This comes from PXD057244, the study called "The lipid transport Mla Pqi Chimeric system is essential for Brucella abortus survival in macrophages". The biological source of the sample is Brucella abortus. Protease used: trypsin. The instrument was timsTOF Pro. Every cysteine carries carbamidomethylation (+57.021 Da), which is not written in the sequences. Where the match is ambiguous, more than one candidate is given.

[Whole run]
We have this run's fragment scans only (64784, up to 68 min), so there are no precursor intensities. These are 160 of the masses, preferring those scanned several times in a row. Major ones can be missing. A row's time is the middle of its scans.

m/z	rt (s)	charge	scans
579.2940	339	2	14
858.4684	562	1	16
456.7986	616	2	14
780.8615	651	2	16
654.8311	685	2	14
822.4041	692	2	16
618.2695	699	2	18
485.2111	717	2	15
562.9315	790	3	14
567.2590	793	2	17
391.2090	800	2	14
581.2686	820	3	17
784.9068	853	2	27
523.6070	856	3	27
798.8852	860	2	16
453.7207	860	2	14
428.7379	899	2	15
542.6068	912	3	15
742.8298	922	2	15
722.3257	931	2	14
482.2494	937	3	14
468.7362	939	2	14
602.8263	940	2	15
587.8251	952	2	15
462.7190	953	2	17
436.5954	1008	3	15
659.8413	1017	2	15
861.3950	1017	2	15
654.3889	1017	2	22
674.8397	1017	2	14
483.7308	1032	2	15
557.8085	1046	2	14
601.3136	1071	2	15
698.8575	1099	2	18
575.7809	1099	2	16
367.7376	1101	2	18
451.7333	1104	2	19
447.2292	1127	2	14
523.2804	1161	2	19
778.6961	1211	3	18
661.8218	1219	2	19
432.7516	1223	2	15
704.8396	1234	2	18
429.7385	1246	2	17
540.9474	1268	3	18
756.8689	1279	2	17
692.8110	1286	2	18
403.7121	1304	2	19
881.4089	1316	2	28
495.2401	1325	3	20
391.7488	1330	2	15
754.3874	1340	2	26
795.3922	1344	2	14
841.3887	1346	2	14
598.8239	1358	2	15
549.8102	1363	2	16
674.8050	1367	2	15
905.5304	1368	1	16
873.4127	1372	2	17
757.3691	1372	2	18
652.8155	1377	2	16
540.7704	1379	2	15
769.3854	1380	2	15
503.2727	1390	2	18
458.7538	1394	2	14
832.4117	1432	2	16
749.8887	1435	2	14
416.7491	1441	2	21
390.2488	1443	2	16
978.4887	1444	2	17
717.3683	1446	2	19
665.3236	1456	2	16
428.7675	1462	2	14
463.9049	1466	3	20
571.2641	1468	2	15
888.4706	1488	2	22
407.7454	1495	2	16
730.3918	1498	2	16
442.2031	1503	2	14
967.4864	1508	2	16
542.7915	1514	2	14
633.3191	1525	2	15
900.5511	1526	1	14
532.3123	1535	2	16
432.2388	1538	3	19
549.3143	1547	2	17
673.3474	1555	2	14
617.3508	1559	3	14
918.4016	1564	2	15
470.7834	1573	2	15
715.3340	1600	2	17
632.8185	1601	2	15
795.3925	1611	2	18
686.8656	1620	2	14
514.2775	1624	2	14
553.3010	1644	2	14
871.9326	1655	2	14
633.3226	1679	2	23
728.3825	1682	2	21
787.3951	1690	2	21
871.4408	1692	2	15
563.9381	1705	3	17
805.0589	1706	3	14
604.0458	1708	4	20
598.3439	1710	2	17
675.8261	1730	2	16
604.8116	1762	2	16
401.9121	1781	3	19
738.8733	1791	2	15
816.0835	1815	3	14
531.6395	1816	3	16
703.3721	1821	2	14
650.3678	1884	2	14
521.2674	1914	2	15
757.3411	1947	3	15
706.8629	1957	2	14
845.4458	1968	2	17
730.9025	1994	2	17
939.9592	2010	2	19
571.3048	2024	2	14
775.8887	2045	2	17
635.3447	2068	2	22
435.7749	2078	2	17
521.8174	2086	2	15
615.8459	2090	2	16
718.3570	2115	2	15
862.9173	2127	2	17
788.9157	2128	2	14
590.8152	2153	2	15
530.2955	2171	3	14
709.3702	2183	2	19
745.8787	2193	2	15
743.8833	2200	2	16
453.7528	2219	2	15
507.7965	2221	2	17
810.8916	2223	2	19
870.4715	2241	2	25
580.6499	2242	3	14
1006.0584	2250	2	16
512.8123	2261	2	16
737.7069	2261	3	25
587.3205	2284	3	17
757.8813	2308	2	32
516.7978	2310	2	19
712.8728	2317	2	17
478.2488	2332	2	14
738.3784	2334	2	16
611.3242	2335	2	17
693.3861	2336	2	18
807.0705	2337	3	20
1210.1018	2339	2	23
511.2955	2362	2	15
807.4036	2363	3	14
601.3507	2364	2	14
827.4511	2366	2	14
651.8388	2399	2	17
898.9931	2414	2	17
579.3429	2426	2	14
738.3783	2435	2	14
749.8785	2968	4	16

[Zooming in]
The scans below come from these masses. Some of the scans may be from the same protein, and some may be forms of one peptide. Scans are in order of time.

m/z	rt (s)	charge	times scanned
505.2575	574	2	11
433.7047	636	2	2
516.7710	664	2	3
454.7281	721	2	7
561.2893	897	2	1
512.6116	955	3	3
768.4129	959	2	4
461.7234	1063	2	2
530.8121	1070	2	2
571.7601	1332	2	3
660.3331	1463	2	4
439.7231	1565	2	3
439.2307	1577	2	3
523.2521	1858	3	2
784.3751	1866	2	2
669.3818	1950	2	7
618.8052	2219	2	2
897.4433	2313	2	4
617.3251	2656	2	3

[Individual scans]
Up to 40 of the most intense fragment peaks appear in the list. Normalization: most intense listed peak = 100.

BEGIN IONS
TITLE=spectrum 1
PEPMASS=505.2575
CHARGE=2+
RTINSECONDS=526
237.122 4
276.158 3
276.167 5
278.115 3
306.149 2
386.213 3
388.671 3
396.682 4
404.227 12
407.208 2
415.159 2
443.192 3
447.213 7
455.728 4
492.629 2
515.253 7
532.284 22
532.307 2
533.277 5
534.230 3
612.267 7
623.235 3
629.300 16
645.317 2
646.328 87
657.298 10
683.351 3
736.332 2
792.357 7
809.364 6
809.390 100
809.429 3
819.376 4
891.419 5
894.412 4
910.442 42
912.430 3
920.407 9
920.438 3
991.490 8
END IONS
Call: VTYNQQTR
Estimated confidence: 0.99
Ions assigned:
y2 276.167
int. YN 278.115
y3-H2O 386.213
y6-NH3 2+ 396.682
y3 404.227
y7-NH3 2+ 447.213
y7 2+ 455.728
y4-NH3 515.253
y4 532.284
int. YNQQ 534.230
y5-NH3 629.300
y5 646.328
y6-NH3 792.357
y6 809.390
y7 910.442

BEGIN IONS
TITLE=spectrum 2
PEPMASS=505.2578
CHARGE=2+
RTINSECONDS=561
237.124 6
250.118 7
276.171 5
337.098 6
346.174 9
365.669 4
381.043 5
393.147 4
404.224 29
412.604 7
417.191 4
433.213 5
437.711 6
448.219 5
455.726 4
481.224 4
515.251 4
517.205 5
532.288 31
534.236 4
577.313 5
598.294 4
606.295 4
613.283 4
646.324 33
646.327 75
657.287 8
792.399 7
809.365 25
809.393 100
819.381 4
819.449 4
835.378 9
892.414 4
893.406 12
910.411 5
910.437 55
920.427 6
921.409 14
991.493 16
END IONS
Same precursor as scan 1. The peaks in common include that scan's y2, y3, y4, y5, y6, y7 and y7 2+.
Call: VTYNQQTR
Estimated confidence: 0.99
Ions assigned:
y2 276.171
b3-H2O 346.174
y3 404.224
y7 2+ 455.726
y4-NH3 515.251
y4 532.288
int. YNQQ 534.236
b5 606.295
y5 646.327
y6 809.393
b7 835.378
y7-H2O 892.414
y7-NH3 893.406
y7 910.437

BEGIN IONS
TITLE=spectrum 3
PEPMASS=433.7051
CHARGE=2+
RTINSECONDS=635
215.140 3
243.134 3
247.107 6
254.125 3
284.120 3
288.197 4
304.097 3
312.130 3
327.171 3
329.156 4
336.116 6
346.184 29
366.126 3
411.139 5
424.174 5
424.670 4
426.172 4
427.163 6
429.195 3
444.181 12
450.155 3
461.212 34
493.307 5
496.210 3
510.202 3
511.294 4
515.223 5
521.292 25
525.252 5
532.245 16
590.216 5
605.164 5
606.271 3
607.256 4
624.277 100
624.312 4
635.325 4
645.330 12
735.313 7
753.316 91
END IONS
Call: IEYDGNR
Estimated confidence: 0.99
Ions assigned:
a2 215.140
b2 243.134
y3-NH3 329.156
y3 346.184
y4-NH3 444.181
y4 461.212
y5-H2O 606.271
y5-NH3 607.256
y5 624.277
y6-H2O 735.313
y6 753.316

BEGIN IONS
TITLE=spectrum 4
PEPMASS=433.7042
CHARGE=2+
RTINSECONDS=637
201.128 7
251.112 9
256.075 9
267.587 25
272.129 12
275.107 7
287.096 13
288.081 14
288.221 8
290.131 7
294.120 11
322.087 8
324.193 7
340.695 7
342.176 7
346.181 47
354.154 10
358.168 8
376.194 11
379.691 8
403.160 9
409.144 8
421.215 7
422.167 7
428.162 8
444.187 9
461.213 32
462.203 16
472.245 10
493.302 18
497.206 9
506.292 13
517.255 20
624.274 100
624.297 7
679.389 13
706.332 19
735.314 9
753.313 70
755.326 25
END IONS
The same precursor as scan 3 and at about the same time. The peaks in common include that scan's y3, y4, y5 and y6.
Call: IEYDGNR
Estimated confidence: 0.99
Ions assigned:
int. DGN 287.096
y3 346.181
y4-NH3 444.187
y4 461.213
y5 624.274
y6-H2O 735.314
y6 753.313

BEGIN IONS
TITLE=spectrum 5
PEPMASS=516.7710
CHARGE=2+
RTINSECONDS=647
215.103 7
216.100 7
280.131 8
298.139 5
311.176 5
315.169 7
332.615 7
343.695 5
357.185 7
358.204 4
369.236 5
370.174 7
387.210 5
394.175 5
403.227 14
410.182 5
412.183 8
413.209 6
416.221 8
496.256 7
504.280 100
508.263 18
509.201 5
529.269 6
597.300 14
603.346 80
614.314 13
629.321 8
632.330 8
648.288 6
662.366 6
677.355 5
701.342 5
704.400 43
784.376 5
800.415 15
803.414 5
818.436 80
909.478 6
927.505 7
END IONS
Call: DVNTVTAQGK
Estimated confidence: 0.99
Ions assigned:
b2 215.103
int. NT 216.100
y3-NH3 315.169
y7-H2O 2+ 343.695
y4 403.227
b4-H2O 412.183
y5 504.280
p-NH3 2+ 508.263
b5 529.269
y6 603.346
b7 701.342
y7 704.400
y8-H2O 800.415
y8 818.436

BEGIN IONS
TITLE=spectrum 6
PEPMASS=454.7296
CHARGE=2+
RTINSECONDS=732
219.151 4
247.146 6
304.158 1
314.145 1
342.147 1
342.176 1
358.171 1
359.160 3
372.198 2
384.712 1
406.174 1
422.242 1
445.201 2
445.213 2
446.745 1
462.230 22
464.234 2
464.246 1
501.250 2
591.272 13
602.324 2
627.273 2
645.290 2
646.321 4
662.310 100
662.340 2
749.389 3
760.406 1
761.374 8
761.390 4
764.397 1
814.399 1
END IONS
Call: FVAESAER
Estimated confidence: 0.99
Ions assigned:
a2 219.151
b2 247.146
y2 304.158
y3-NH3 358.171
y4-NH3 445.201
y4 462.230
y5 591.272
y6-NH3 645.290
y6 662.310
y7 761.374

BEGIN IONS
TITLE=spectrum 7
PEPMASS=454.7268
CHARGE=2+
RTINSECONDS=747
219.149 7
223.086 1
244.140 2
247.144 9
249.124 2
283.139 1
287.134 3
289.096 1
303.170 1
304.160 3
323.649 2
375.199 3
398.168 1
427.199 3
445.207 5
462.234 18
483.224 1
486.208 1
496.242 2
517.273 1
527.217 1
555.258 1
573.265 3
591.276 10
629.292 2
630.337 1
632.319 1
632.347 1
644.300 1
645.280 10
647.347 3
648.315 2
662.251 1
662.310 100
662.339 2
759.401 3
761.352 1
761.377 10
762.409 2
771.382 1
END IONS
The same precursor as scan 6 and at about the same time. The peaks in common include scan 6's b2, y2, y4, y5, y6 and y7.
Call: FVAESAER
Estimated confidence: 0.99
Ions assigned:
a2 219.149
b2 247.144
y2-NH3 287.134
y2 304.160
y3 375.199
y4-NH3 445.207
y4 462.234
y5-H2O 573.265
y5 591.276
y6-H2O 644.300
y6-NH3 645.280
y6 662.310
y7 761.377

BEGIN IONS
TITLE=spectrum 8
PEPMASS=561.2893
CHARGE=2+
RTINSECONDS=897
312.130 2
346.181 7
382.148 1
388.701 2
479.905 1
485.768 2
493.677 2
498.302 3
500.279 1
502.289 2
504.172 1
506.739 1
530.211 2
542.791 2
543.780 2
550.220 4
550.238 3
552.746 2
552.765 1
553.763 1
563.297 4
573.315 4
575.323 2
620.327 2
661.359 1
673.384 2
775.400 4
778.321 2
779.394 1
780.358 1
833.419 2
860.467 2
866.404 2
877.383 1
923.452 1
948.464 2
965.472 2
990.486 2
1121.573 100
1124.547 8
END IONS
Call: VRIEYDGNR
Estimated confidence: 0.90
Ions assigned:
y3 346.181
b6 2+ 388.701
b4 498.302
p-NH3 2+ 552.765
b5 661.359
b7 833.419
y7 866.404
p 1121.573

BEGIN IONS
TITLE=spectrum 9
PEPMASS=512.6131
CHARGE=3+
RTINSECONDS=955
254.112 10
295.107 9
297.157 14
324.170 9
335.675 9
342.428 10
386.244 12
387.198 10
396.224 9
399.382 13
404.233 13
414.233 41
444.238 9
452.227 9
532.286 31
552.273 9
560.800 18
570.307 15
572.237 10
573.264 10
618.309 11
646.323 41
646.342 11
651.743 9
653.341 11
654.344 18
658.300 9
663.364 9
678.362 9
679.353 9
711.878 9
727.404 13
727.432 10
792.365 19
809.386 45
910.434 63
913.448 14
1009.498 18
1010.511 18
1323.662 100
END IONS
Relative to scan 2, this peptide measures about 526.32 Da heavier. Recurring here: that scan's y4, y5, y6 and y7.
Call: LVADKVTYNQQTR
Estimated confidence: 0.99
Ions assigned:
y3-NH3 387.198
int. VADK 414.233
y4 532.286
y10-NH3 2+ 618.309
y5 646.323
b7 727.432
y6-NH3 792.365
y6 809.386
y7 910.434
y8 1009.498
y11 1323.662

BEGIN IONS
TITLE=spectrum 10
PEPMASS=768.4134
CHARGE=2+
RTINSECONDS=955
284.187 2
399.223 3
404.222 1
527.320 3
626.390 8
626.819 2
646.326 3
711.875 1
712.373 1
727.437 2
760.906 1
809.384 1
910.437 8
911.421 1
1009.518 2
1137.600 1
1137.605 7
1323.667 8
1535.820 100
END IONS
The same neutral mass as scan 9, at another charge and at about the same time. Shared peaks include scan 9's b7, y5, y6, y7, y8 and y11.
Call: LVADKVTYNQQTR
Estimated confidence: 0.99
Ions assigned:
b4 399.223
y3 404.222
b5 527.320
b6 626.390
y10 2+ 626.819
y5 646.326
y12 2+ 711.875
y12 2+ iso1 712.373
b7 727.437
y6 809.384
y7 910.437
y8 1009.518
y9 1137.600
y11 1323.667
p 1535.820

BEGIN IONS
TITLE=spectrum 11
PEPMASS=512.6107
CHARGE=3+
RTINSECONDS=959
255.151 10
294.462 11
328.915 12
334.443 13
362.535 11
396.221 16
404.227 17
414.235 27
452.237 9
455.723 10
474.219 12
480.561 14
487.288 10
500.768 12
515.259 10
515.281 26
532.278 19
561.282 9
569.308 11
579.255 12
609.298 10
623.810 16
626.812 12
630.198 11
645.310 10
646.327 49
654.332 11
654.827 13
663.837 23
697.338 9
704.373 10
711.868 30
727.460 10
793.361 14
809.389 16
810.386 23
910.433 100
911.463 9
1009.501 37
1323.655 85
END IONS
Same neutral mass as scan 10, in a different charge state and at about the same time. The peaks in common include that scan's y3, y5, y6, y7, y8, y10 2+, y11 and y12 2+.
Call: LVADKVTYNQQTR
Estimated confidence: 0.99
Ions assigned:
y3 404.227
int. VADK 414.235
y7 2+ 455.723
y4-NH3 515.259
y4 532.278
y9 2+ 569.308
y10 2+ 626.812
y5 646.327
y12 2+ 711.868
y6 809.389
y7 910.433
y8 1009.501
y11 1323.655

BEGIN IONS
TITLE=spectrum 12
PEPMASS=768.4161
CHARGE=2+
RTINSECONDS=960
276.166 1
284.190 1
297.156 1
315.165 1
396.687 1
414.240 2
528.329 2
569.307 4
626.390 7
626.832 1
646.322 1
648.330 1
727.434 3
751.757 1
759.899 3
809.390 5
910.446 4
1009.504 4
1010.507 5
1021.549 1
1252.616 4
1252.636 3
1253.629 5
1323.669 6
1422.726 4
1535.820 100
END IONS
Same neutral mass as scan 9, in a different charge state and at about the same time. Recurring here: that scan's b7, y5, y6, y7, y8 and y11.
Call: LVADKVTYNQQTR
Estimated confidence: 0.99
Ions assigned:
y2 276.166
int. ADK 315.165
y6-NH3 2+ 396.687
y9 2+ 569.307
b6 626.390
y5 646.322
b7 727.434
p-NH3 2+ 759.899
y6 809.390
y7 910.446
y8 1009.504
y10 1252.636
y11 1323.669
y12 1422.726
p 1535.820

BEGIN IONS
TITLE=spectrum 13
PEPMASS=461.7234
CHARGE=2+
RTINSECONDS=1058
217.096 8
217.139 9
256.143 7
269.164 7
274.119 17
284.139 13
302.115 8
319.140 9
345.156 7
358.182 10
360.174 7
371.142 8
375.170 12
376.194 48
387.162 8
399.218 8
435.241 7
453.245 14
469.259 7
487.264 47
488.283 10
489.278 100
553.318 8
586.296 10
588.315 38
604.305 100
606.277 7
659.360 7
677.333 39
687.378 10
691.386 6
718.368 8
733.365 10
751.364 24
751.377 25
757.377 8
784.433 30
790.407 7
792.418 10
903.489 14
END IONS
Call: GNFDINSR
Estimated confidence: 0.99
Ions assigned:
b3-NH3 302.115
b3 319.140
y3-H2O 358.182
y3 376.194
y4 489.278
y5-H2O 586.296
y5 604.305
y6-H2O 733.365
y6 751.377

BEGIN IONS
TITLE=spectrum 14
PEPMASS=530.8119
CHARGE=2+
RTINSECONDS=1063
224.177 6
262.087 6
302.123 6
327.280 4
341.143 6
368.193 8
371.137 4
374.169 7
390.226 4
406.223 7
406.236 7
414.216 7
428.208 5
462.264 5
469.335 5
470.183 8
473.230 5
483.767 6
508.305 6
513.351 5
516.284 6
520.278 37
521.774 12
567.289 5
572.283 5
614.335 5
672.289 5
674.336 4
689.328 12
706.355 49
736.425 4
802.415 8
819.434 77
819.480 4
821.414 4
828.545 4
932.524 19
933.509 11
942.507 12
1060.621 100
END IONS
Call: KIIWNSATK
Estimated confidence: 0.99
Ions assigned:
b2-H2O 224.177
a3 327.280
int. NSAT 374.169
y4 406.236
int. IWN 414.216
y5 520.278
y6-NH3 689.328
y6 706.355
y7-NH3 802.415
y7 819.434
y8 932.524
p 1060.621

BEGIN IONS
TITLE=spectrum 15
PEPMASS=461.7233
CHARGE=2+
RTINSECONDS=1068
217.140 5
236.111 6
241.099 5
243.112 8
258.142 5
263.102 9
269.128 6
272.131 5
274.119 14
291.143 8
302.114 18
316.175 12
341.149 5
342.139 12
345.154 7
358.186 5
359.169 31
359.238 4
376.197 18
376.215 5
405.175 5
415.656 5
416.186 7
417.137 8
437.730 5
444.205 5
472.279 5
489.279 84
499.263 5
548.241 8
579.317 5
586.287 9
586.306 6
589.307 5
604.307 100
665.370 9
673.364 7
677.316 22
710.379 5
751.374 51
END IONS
Same precursor as scan 13 and at about the same time. The peaks in common include scan 13's y3, y4, y5 and y6.
Call: GNFDINSR
Estimated confidence: 0.99
Ions assigned:
int. FD 263.102
a3 291.143
b3-NH3 302.114
y3-H2O 358.186
y3-NH3 359.169
y3 376.197
b4-NH3 417.137
y4 489.279
y5-H2O 586.287
y5 604.307
y6 751.374

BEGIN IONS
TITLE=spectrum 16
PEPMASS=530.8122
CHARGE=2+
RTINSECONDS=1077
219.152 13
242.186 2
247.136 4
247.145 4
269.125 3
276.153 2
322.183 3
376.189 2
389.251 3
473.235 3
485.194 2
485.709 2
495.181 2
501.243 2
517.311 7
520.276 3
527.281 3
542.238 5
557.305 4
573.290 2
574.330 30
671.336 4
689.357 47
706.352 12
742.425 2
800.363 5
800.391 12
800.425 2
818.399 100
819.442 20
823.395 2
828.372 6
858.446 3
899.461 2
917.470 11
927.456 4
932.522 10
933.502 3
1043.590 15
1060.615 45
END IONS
Same precursor as scan 14 and at about the same time. The peaks in common include scan 14's y5, y6, y7 and y8.
Call: KIIWNSATK
Estimated confidence: 0.90
Ions assigned:
b2 242.186
y5 520.276
y6 706.352
b6 742.425
y7 819.442
y8 932.522
p 1060.615

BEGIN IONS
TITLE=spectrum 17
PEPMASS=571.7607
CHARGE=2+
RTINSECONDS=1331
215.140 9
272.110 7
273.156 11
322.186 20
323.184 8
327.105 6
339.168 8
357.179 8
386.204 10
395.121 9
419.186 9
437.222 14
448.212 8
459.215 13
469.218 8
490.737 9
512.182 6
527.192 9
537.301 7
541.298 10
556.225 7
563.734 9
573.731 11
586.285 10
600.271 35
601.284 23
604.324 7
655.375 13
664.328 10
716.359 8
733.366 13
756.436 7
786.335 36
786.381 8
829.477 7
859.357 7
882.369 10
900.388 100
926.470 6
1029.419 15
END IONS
Call: LENGEYDFR
Estimated confidence: 0.99
Ions assigned:
a2 215.140
y2 322.186
b3-H2O 339.168
b3 357.179
y3 437.222
y4 600.271
y6 786.335
y7-H2O 882.369
y7 900.388
y8 1029.419

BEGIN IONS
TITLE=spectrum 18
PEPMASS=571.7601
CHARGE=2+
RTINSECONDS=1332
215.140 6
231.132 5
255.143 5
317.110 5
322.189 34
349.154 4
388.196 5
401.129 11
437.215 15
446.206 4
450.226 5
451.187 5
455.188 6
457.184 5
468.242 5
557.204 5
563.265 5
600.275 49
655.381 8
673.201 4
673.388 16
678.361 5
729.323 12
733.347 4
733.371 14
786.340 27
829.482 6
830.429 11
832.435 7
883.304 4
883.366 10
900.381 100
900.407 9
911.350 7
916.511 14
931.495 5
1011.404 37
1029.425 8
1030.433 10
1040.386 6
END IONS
Same precursor as scan 17 and at about the same time. The peaks in common include scan 17's y2, y3, y4, y6, y7 and y8.
Call: LENGEYDFR
Estimated confidence: 0.99
Ions assigned:
a2 215.140
y2 322.189
y3 437.215
y4 600.275
y5 729.323
y6 786.340
y7-NH3 883.366
y7 900.381
y8-H2O 1011.404
y8 1029.425
y8 iso1 1030.433

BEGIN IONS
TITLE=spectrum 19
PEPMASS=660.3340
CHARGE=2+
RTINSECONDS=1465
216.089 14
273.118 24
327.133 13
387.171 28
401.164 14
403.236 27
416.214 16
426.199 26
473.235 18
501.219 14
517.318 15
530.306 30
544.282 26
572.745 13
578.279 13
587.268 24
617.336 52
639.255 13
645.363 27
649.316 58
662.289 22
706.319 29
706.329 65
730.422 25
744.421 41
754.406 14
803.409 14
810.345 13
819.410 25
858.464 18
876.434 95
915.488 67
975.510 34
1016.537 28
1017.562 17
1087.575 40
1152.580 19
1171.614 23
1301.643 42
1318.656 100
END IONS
Call: MTATGNVEIVER
Estimated confidence: 0.99
Ions assigned:
int. TGN 273.118
b4-H2O 387.171
y3 403.236
y10 2+ 544.282
y5 645.363
y6 744.421
y7 858.464
y8 915.488
y9 1016.537
y10 1087.575
y11-NH3 1171.614

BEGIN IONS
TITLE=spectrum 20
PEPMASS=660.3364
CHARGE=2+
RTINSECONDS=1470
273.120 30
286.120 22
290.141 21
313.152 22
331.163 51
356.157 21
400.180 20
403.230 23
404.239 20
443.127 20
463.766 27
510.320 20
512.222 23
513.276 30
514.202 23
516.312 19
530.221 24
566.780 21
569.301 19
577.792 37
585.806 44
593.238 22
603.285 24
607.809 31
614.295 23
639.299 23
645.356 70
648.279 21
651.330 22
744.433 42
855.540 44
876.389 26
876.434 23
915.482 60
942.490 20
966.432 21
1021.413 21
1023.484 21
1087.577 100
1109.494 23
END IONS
The same precursor as scan 19 and at about the same time. The peaks in common include that scan's y3, y5, y6, y8 and y10.
Call: MTATGNVEIVER
Estimated confidence: 0.99
Ions assigned:
int. TGN 273.120
b3-H2O 286.120
int. TATG 331.163
int. GNVE 400.180
y3 403.230
y4 516.312
y11-H2O 2+ 585.806
y5 645.356
p-H2O 2+ 651.330
y6 744.433
y8 915.482
y10 1087.577

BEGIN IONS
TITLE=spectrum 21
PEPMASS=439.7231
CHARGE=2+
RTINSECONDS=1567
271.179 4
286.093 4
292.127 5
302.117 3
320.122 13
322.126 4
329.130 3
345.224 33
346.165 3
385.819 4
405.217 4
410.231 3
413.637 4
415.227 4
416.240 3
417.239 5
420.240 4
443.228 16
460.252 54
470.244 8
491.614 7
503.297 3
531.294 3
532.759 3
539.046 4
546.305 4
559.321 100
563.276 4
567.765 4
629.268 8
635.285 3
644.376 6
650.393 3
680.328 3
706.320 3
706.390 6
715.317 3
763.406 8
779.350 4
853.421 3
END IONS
Call: DGFVN[+0.9840]GLR
Estimated confidence: 0.99
Ions assigned:
y2-NH3 271.179
a3 292.127
b3-H2O 302.117
b3 320.122
y3 345.224
y4-NH3 443.228
y4 460.252
y5 559.321
y6 706.390
y7 763.406

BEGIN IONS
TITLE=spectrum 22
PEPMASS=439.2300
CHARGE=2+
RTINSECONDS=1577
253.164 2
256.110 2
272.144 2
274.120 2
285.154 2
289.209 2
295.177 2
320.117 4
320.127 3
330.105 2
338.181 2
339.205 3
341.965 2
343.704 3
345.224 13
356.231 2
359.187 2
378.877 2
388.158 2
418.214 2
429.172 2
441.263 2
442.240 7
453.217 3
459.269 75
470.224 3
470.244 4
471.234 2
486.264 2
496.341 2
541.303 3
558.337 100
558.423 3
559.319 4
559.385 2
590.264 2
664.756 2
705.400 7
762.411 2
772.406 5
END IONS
Against scan 21, this peptide measures about 0.99 Da lighter. Recurring here: that scan's b3 and y3. Moved by the same mass: scan 21's y4 to 459.269, y5 to 558.337, y6 to 705.400, y7 to 762.411.
Call: DGFVNGLR
Estimated confidence: 0.99
Ions assigned:
int. NGL 285.154
b3 320.127
y3 345.224
y4-NH3 442.240
y4 459.269
y5-NH3 541.303
y5 558.337
b6 590.264
y6 705.400
y7 762.411

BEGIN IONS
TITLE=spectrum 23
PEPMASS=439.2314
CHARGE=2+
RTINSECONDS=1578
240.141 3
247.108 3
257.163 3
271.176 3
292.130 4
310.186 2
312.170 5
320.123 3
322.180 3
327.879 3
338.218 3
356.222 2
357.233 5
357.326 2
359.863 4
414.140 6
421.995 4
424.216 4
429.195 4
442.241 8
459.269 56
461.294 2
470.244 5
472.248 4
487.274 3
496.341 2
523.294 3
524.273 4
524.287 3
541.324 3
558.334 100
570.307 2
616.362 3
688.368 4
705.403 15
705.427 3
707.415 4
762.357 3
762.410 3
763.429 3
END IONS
The same precursor as scan 22 and at about the same time. Recurring here: scan 22's b3, y4, y5 and y6.
Call: DGFVNGLR
Estimated confidence: 0.90
Ions assigned:
y2-NH3 271.176
a3 292.130
b3 320.123
y4-NH3 442.241
y4 459.269
y5 558.334
y6-NH3 688.368
y6 705.403

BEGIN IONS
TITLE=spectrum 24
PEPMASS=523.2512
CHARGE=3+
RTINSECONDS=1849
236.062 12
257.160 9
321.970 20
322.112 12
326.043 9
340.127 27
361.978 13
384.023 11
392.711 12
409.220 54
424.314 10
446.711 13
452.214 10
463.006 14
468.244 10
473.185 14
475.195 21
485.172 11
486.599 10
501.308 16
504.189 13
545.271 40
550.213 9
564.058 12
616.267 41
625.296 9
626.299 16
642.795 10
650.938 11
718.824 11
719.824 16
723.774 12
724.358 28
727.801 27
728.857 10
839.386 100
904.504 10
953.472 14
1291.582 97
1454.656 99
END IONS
Call: IYSDHIDVTDSFR
Estimated confidence: 0.99
Ions assigned:
int. SDH-H2O 322.112
int. SDH 340.127
y3 409.220
y9 2+ 545.271
b5 616.267
y5 625.296
y12-H2O 2+ 718.824
y6 724.358
y7 839.386
y11 1291.582
y12 1454.656

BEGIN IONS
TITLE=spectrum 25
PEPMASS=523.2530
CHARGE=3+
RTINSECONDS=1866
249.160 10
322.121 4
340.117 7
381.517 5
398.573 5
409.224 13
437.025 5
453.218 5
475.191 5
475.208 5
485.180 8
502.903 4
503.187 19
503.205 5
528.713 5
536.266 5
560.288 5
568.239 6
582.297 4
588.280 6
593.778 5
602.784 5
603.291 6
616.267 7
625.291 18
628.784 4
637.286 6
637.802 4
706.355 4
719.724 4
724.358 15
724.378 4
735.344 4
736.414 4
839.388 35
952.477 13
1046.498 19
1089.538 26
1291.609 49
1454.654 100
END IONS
The same precursor as scan 24 and at about the same time. Recurring here: scan 24's b5, y3, y5, y6, y7, y11 and y12.
Call: IYSDHIDVTDSFR
Estimated confidence: 0.99
Ions assigned:
a2 249.160
y3 409.224
int. YSDH 503.187
y9-H2O 2+ 536.266
a5 588.280
y10-H2O 2+ 593.778
y10 2+ 602.784
y10 2+ iso1 603.291
b5 616.267
y5 625.291
y11-H2O 2+ 637.286
y6-H2O 706.355
y6 724.358
y7 839.388
y8 952.477
y9 1089.538
y11 1291.609
y12 1454.654

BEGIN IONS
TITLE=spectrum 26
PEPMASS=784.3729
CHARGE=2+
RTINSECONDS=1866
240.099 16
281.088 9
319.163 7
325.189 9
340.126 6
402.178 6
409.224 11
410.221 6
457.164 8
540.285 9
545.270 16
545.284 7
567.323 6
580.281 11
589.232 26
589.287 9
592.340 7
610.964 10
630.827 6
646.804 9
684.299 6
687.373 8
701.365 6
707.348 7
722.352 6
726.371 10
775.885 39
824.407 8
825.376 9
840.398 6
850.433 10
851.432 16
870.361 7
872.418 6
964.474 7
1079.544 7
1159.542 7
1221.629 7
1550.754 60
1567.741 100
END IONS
Call: IYSDHIDVTDSFR
Estimated confidence: 0.60
Ions assigned:
y3 409.224
y9 2+ 545.270
y6-NH3 707.348
b10 1159.542
p 1567.741

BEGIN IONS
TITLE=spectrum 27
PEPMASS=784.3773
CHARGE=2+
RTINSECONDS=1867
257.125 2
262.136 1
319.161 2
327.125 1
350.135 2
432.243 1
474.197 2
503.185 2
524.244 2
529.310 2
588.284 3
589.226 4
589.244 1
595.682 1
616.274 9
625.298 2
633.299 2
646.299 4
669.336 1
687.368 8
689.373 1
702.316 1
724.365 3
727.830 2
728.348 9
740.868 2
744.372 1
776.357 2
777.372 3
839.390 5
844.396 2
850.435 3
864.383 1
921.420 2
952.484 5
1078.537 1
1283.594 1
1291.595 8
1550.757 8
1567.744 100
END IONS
The same neutral mass as scan 25, at another charge and at about the same time. Recurring here: that scan's b5, y5, y6, y7, y8 and y11.
Call: IYSDHIDVTDSFR
Estimated confidence: 0.99
Ions assigned:
y4 524.244
b5 616.274
y5 625.298
y11 2+ 646.299
y6 724.365
y12 2+ 727.830
y7 839.390
b7 844.396
y8 952.484
y11 1291.595
p 1567.744

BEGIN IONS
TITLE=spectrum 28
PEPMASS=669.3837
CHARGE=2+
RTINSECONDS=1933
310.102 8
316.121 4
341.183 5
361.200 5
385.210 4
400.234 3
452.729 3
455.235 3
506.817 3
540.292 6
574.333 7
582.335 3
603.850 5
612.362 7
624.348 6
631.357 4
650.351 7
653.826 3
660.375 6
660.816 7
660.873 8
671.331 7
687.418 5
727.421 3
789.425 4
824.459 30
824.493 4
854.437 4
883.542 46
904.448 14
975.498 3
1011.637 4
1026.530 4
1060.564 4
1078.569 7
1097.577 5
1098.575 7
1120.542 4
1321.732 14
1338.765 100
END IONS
Call: NPDKPVLWQIK
Estimated confidence: 0.99
Ions assigned:
b3-NH3 310.102
int. PDK 341.183
y4 574.333
y10-NH3 2+ 603.850
y10 2+ 612.362
int. PVLWQ 624.348
p-H2O 2+ 660.375
p-NH3 2+ 660.873
y5 687.418
y7 883.542
y8 1011.637
b9-H2O 1060.564
b9 1078.569

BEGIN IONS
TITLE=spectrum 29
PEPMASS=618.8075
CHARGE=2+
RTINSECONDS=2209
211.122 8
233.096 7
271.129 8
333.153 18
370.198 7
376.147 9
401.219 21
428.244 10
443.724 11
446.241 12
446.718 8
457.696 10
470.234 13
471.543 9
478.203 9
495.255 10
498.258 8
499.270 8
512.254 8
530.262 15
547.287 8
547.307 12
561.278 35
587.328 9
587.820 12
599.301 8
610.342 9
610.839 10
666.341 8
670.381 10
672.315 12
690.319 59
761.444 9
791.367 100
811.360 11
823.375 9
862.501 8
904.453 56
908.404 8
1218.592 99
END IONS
Call: QGFLTEAEWR
Estimated confidence: 0.90
Ions assigned:
b3 333.153
y7-H2O 2+ 443.724
b4 446.241
b5-NH3 530.262
b5 547.287
y4 561.278
y5-H2O 672.315
y5 690.319
y6 791.367
y7 904.453

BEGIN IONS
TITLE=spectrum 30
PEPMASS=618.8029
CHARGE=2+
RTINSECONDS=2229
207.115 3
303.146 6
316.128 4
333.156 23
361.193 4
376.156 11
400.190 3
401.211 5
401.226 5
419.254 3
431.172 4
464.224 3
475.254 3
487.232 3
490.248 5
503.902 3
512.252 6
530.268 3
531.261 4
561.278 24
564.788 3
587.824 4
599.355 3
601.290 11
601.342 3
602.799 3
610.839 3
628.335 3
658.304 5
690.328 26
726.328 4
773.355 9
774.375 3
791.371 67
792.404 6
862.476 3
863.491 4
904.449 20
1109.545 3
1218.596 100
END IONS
The same precursor as scan 29 and at about the same time. The peaks in common include scan 29's b3, y4, y5, y6 and y7.
Call: QGFLTEAEWR
Estimated confidence: 0.99
Ions assigned:
b3-NH3 316.128
b3 333.156
y2 361.193
y3 490.248
b5-NH3 530.268
y4 561.278
y5 690.328
y6-H2O 773.355
y6 791.371
y7 904.449

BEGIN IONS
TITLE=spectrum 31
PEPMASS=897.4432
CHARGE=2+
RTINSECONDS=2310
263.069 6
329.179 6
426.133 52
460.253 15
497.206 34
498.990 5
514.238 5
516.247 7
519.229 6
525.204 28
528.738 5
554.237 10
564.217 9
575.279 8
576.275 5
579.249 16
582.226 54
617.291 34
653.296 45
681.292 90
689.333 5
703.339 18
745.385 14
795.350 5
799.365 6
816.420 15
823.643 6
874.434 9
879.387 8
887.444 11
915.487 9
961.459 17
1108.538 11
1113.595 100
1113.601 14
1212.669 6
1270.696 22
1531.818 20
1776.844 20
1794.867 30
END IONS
Call: DGFVNGLRVETTDNTR
Estimated confidence: 0.50
Other candidates: DM[+15.9949]YVGVPTVIGANGVER picked at isotope +1 (0.10)
Different peptides fit this precursor.
Ions assigned for the first candidate:
y6-H2O 689.333
b7 703.339

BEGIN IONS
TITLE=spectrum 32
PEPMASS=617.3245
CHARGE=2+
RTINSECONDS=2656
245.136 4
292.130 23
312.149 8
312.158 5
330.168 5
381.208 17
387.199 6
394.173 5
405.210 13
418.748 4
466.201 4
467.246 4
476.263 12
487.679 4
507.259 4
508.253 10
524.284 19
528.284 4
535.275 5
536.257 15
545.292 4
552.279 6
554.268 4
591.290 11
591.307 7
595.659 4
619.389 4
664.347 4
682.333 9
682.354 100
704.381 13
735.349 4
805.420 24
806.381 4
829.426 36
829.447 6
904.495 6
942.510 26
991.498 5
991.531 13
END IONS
Call: SGFLFPGFAYK
Estimated confidence: 0.90
Ions assigned:
b3 292.130
y3 381.208
b4-H2O 387.199
b4 405.210
a5 524.284
y4 528.284
y9 2+ 545.292
b5 552.279
y6 682.354
y7 829.426
y8 942.510
Likely co-fragmented peptide: LESVTLDMLGR (2+, m/z 617.33): b3 330.168, y4 476.263, y5 591.290, y7 805.420, y8 904.495, y9 991.531

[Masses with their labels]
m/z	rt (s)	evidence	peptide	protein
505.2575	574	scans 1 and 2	VTYNQQTR	lptD
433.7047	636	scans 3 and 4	IEYDGNR	lptD
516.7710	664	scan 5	DVNTVTAQGK	lptD
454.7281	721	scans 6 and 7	FVAESAER	lptD
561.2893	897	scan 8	VRIEYDGNR	lptD
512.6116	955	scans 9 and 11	LVADKVTYNQQTR	lptD
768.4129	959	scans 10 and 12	LVADKVTYNQQTR	lptD
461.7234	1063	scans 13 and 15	GNFDINSR	lptD
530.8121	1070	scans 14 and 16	KIIWNSATK	lptD
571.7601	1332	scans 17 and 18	LENGEYDFR	lptD
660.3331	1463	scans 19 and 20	MTATGNVEIVER	lptD
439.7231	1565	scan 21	DGFVN[+0.9840]GLR	lptD
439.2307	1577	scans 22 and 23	DGFVNGLR	lptD
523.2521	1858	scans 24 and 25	IYSDHIDVTDSFR	lptD
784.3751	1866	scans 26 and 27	IYSDHIDVTDSFR	lptD
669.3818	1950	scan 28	NPDKPVLWQIK	lptD
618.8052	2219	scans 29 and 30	QGFLTEAEWR	lptD
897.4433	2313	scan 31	DGFVNGLRVETTDNTR (only a guess)	lptD, if the peptide is right
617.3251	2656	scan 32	SGFLFPGFAYK	lptD

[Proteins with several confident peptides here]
- Scans 1, 2, 3, 4, 5, 6, 7, 8, 9, 10, 11, 12, 13, 14, 15, 16, 17, 18, 19, 20, 21, 22, 23, 24, 25, 27, 28, 29, 30 and 32: 15 peptides of LPS-assembly protein LptD (lptD, Q57E55). These scans cover residues 64-95, 97-108, 113-133, 142-149, 171-181, 184-192, 225-235, 266-275, 278-286 and 317-324 of its 792 residues. Scans 26 and 31 may belong here too.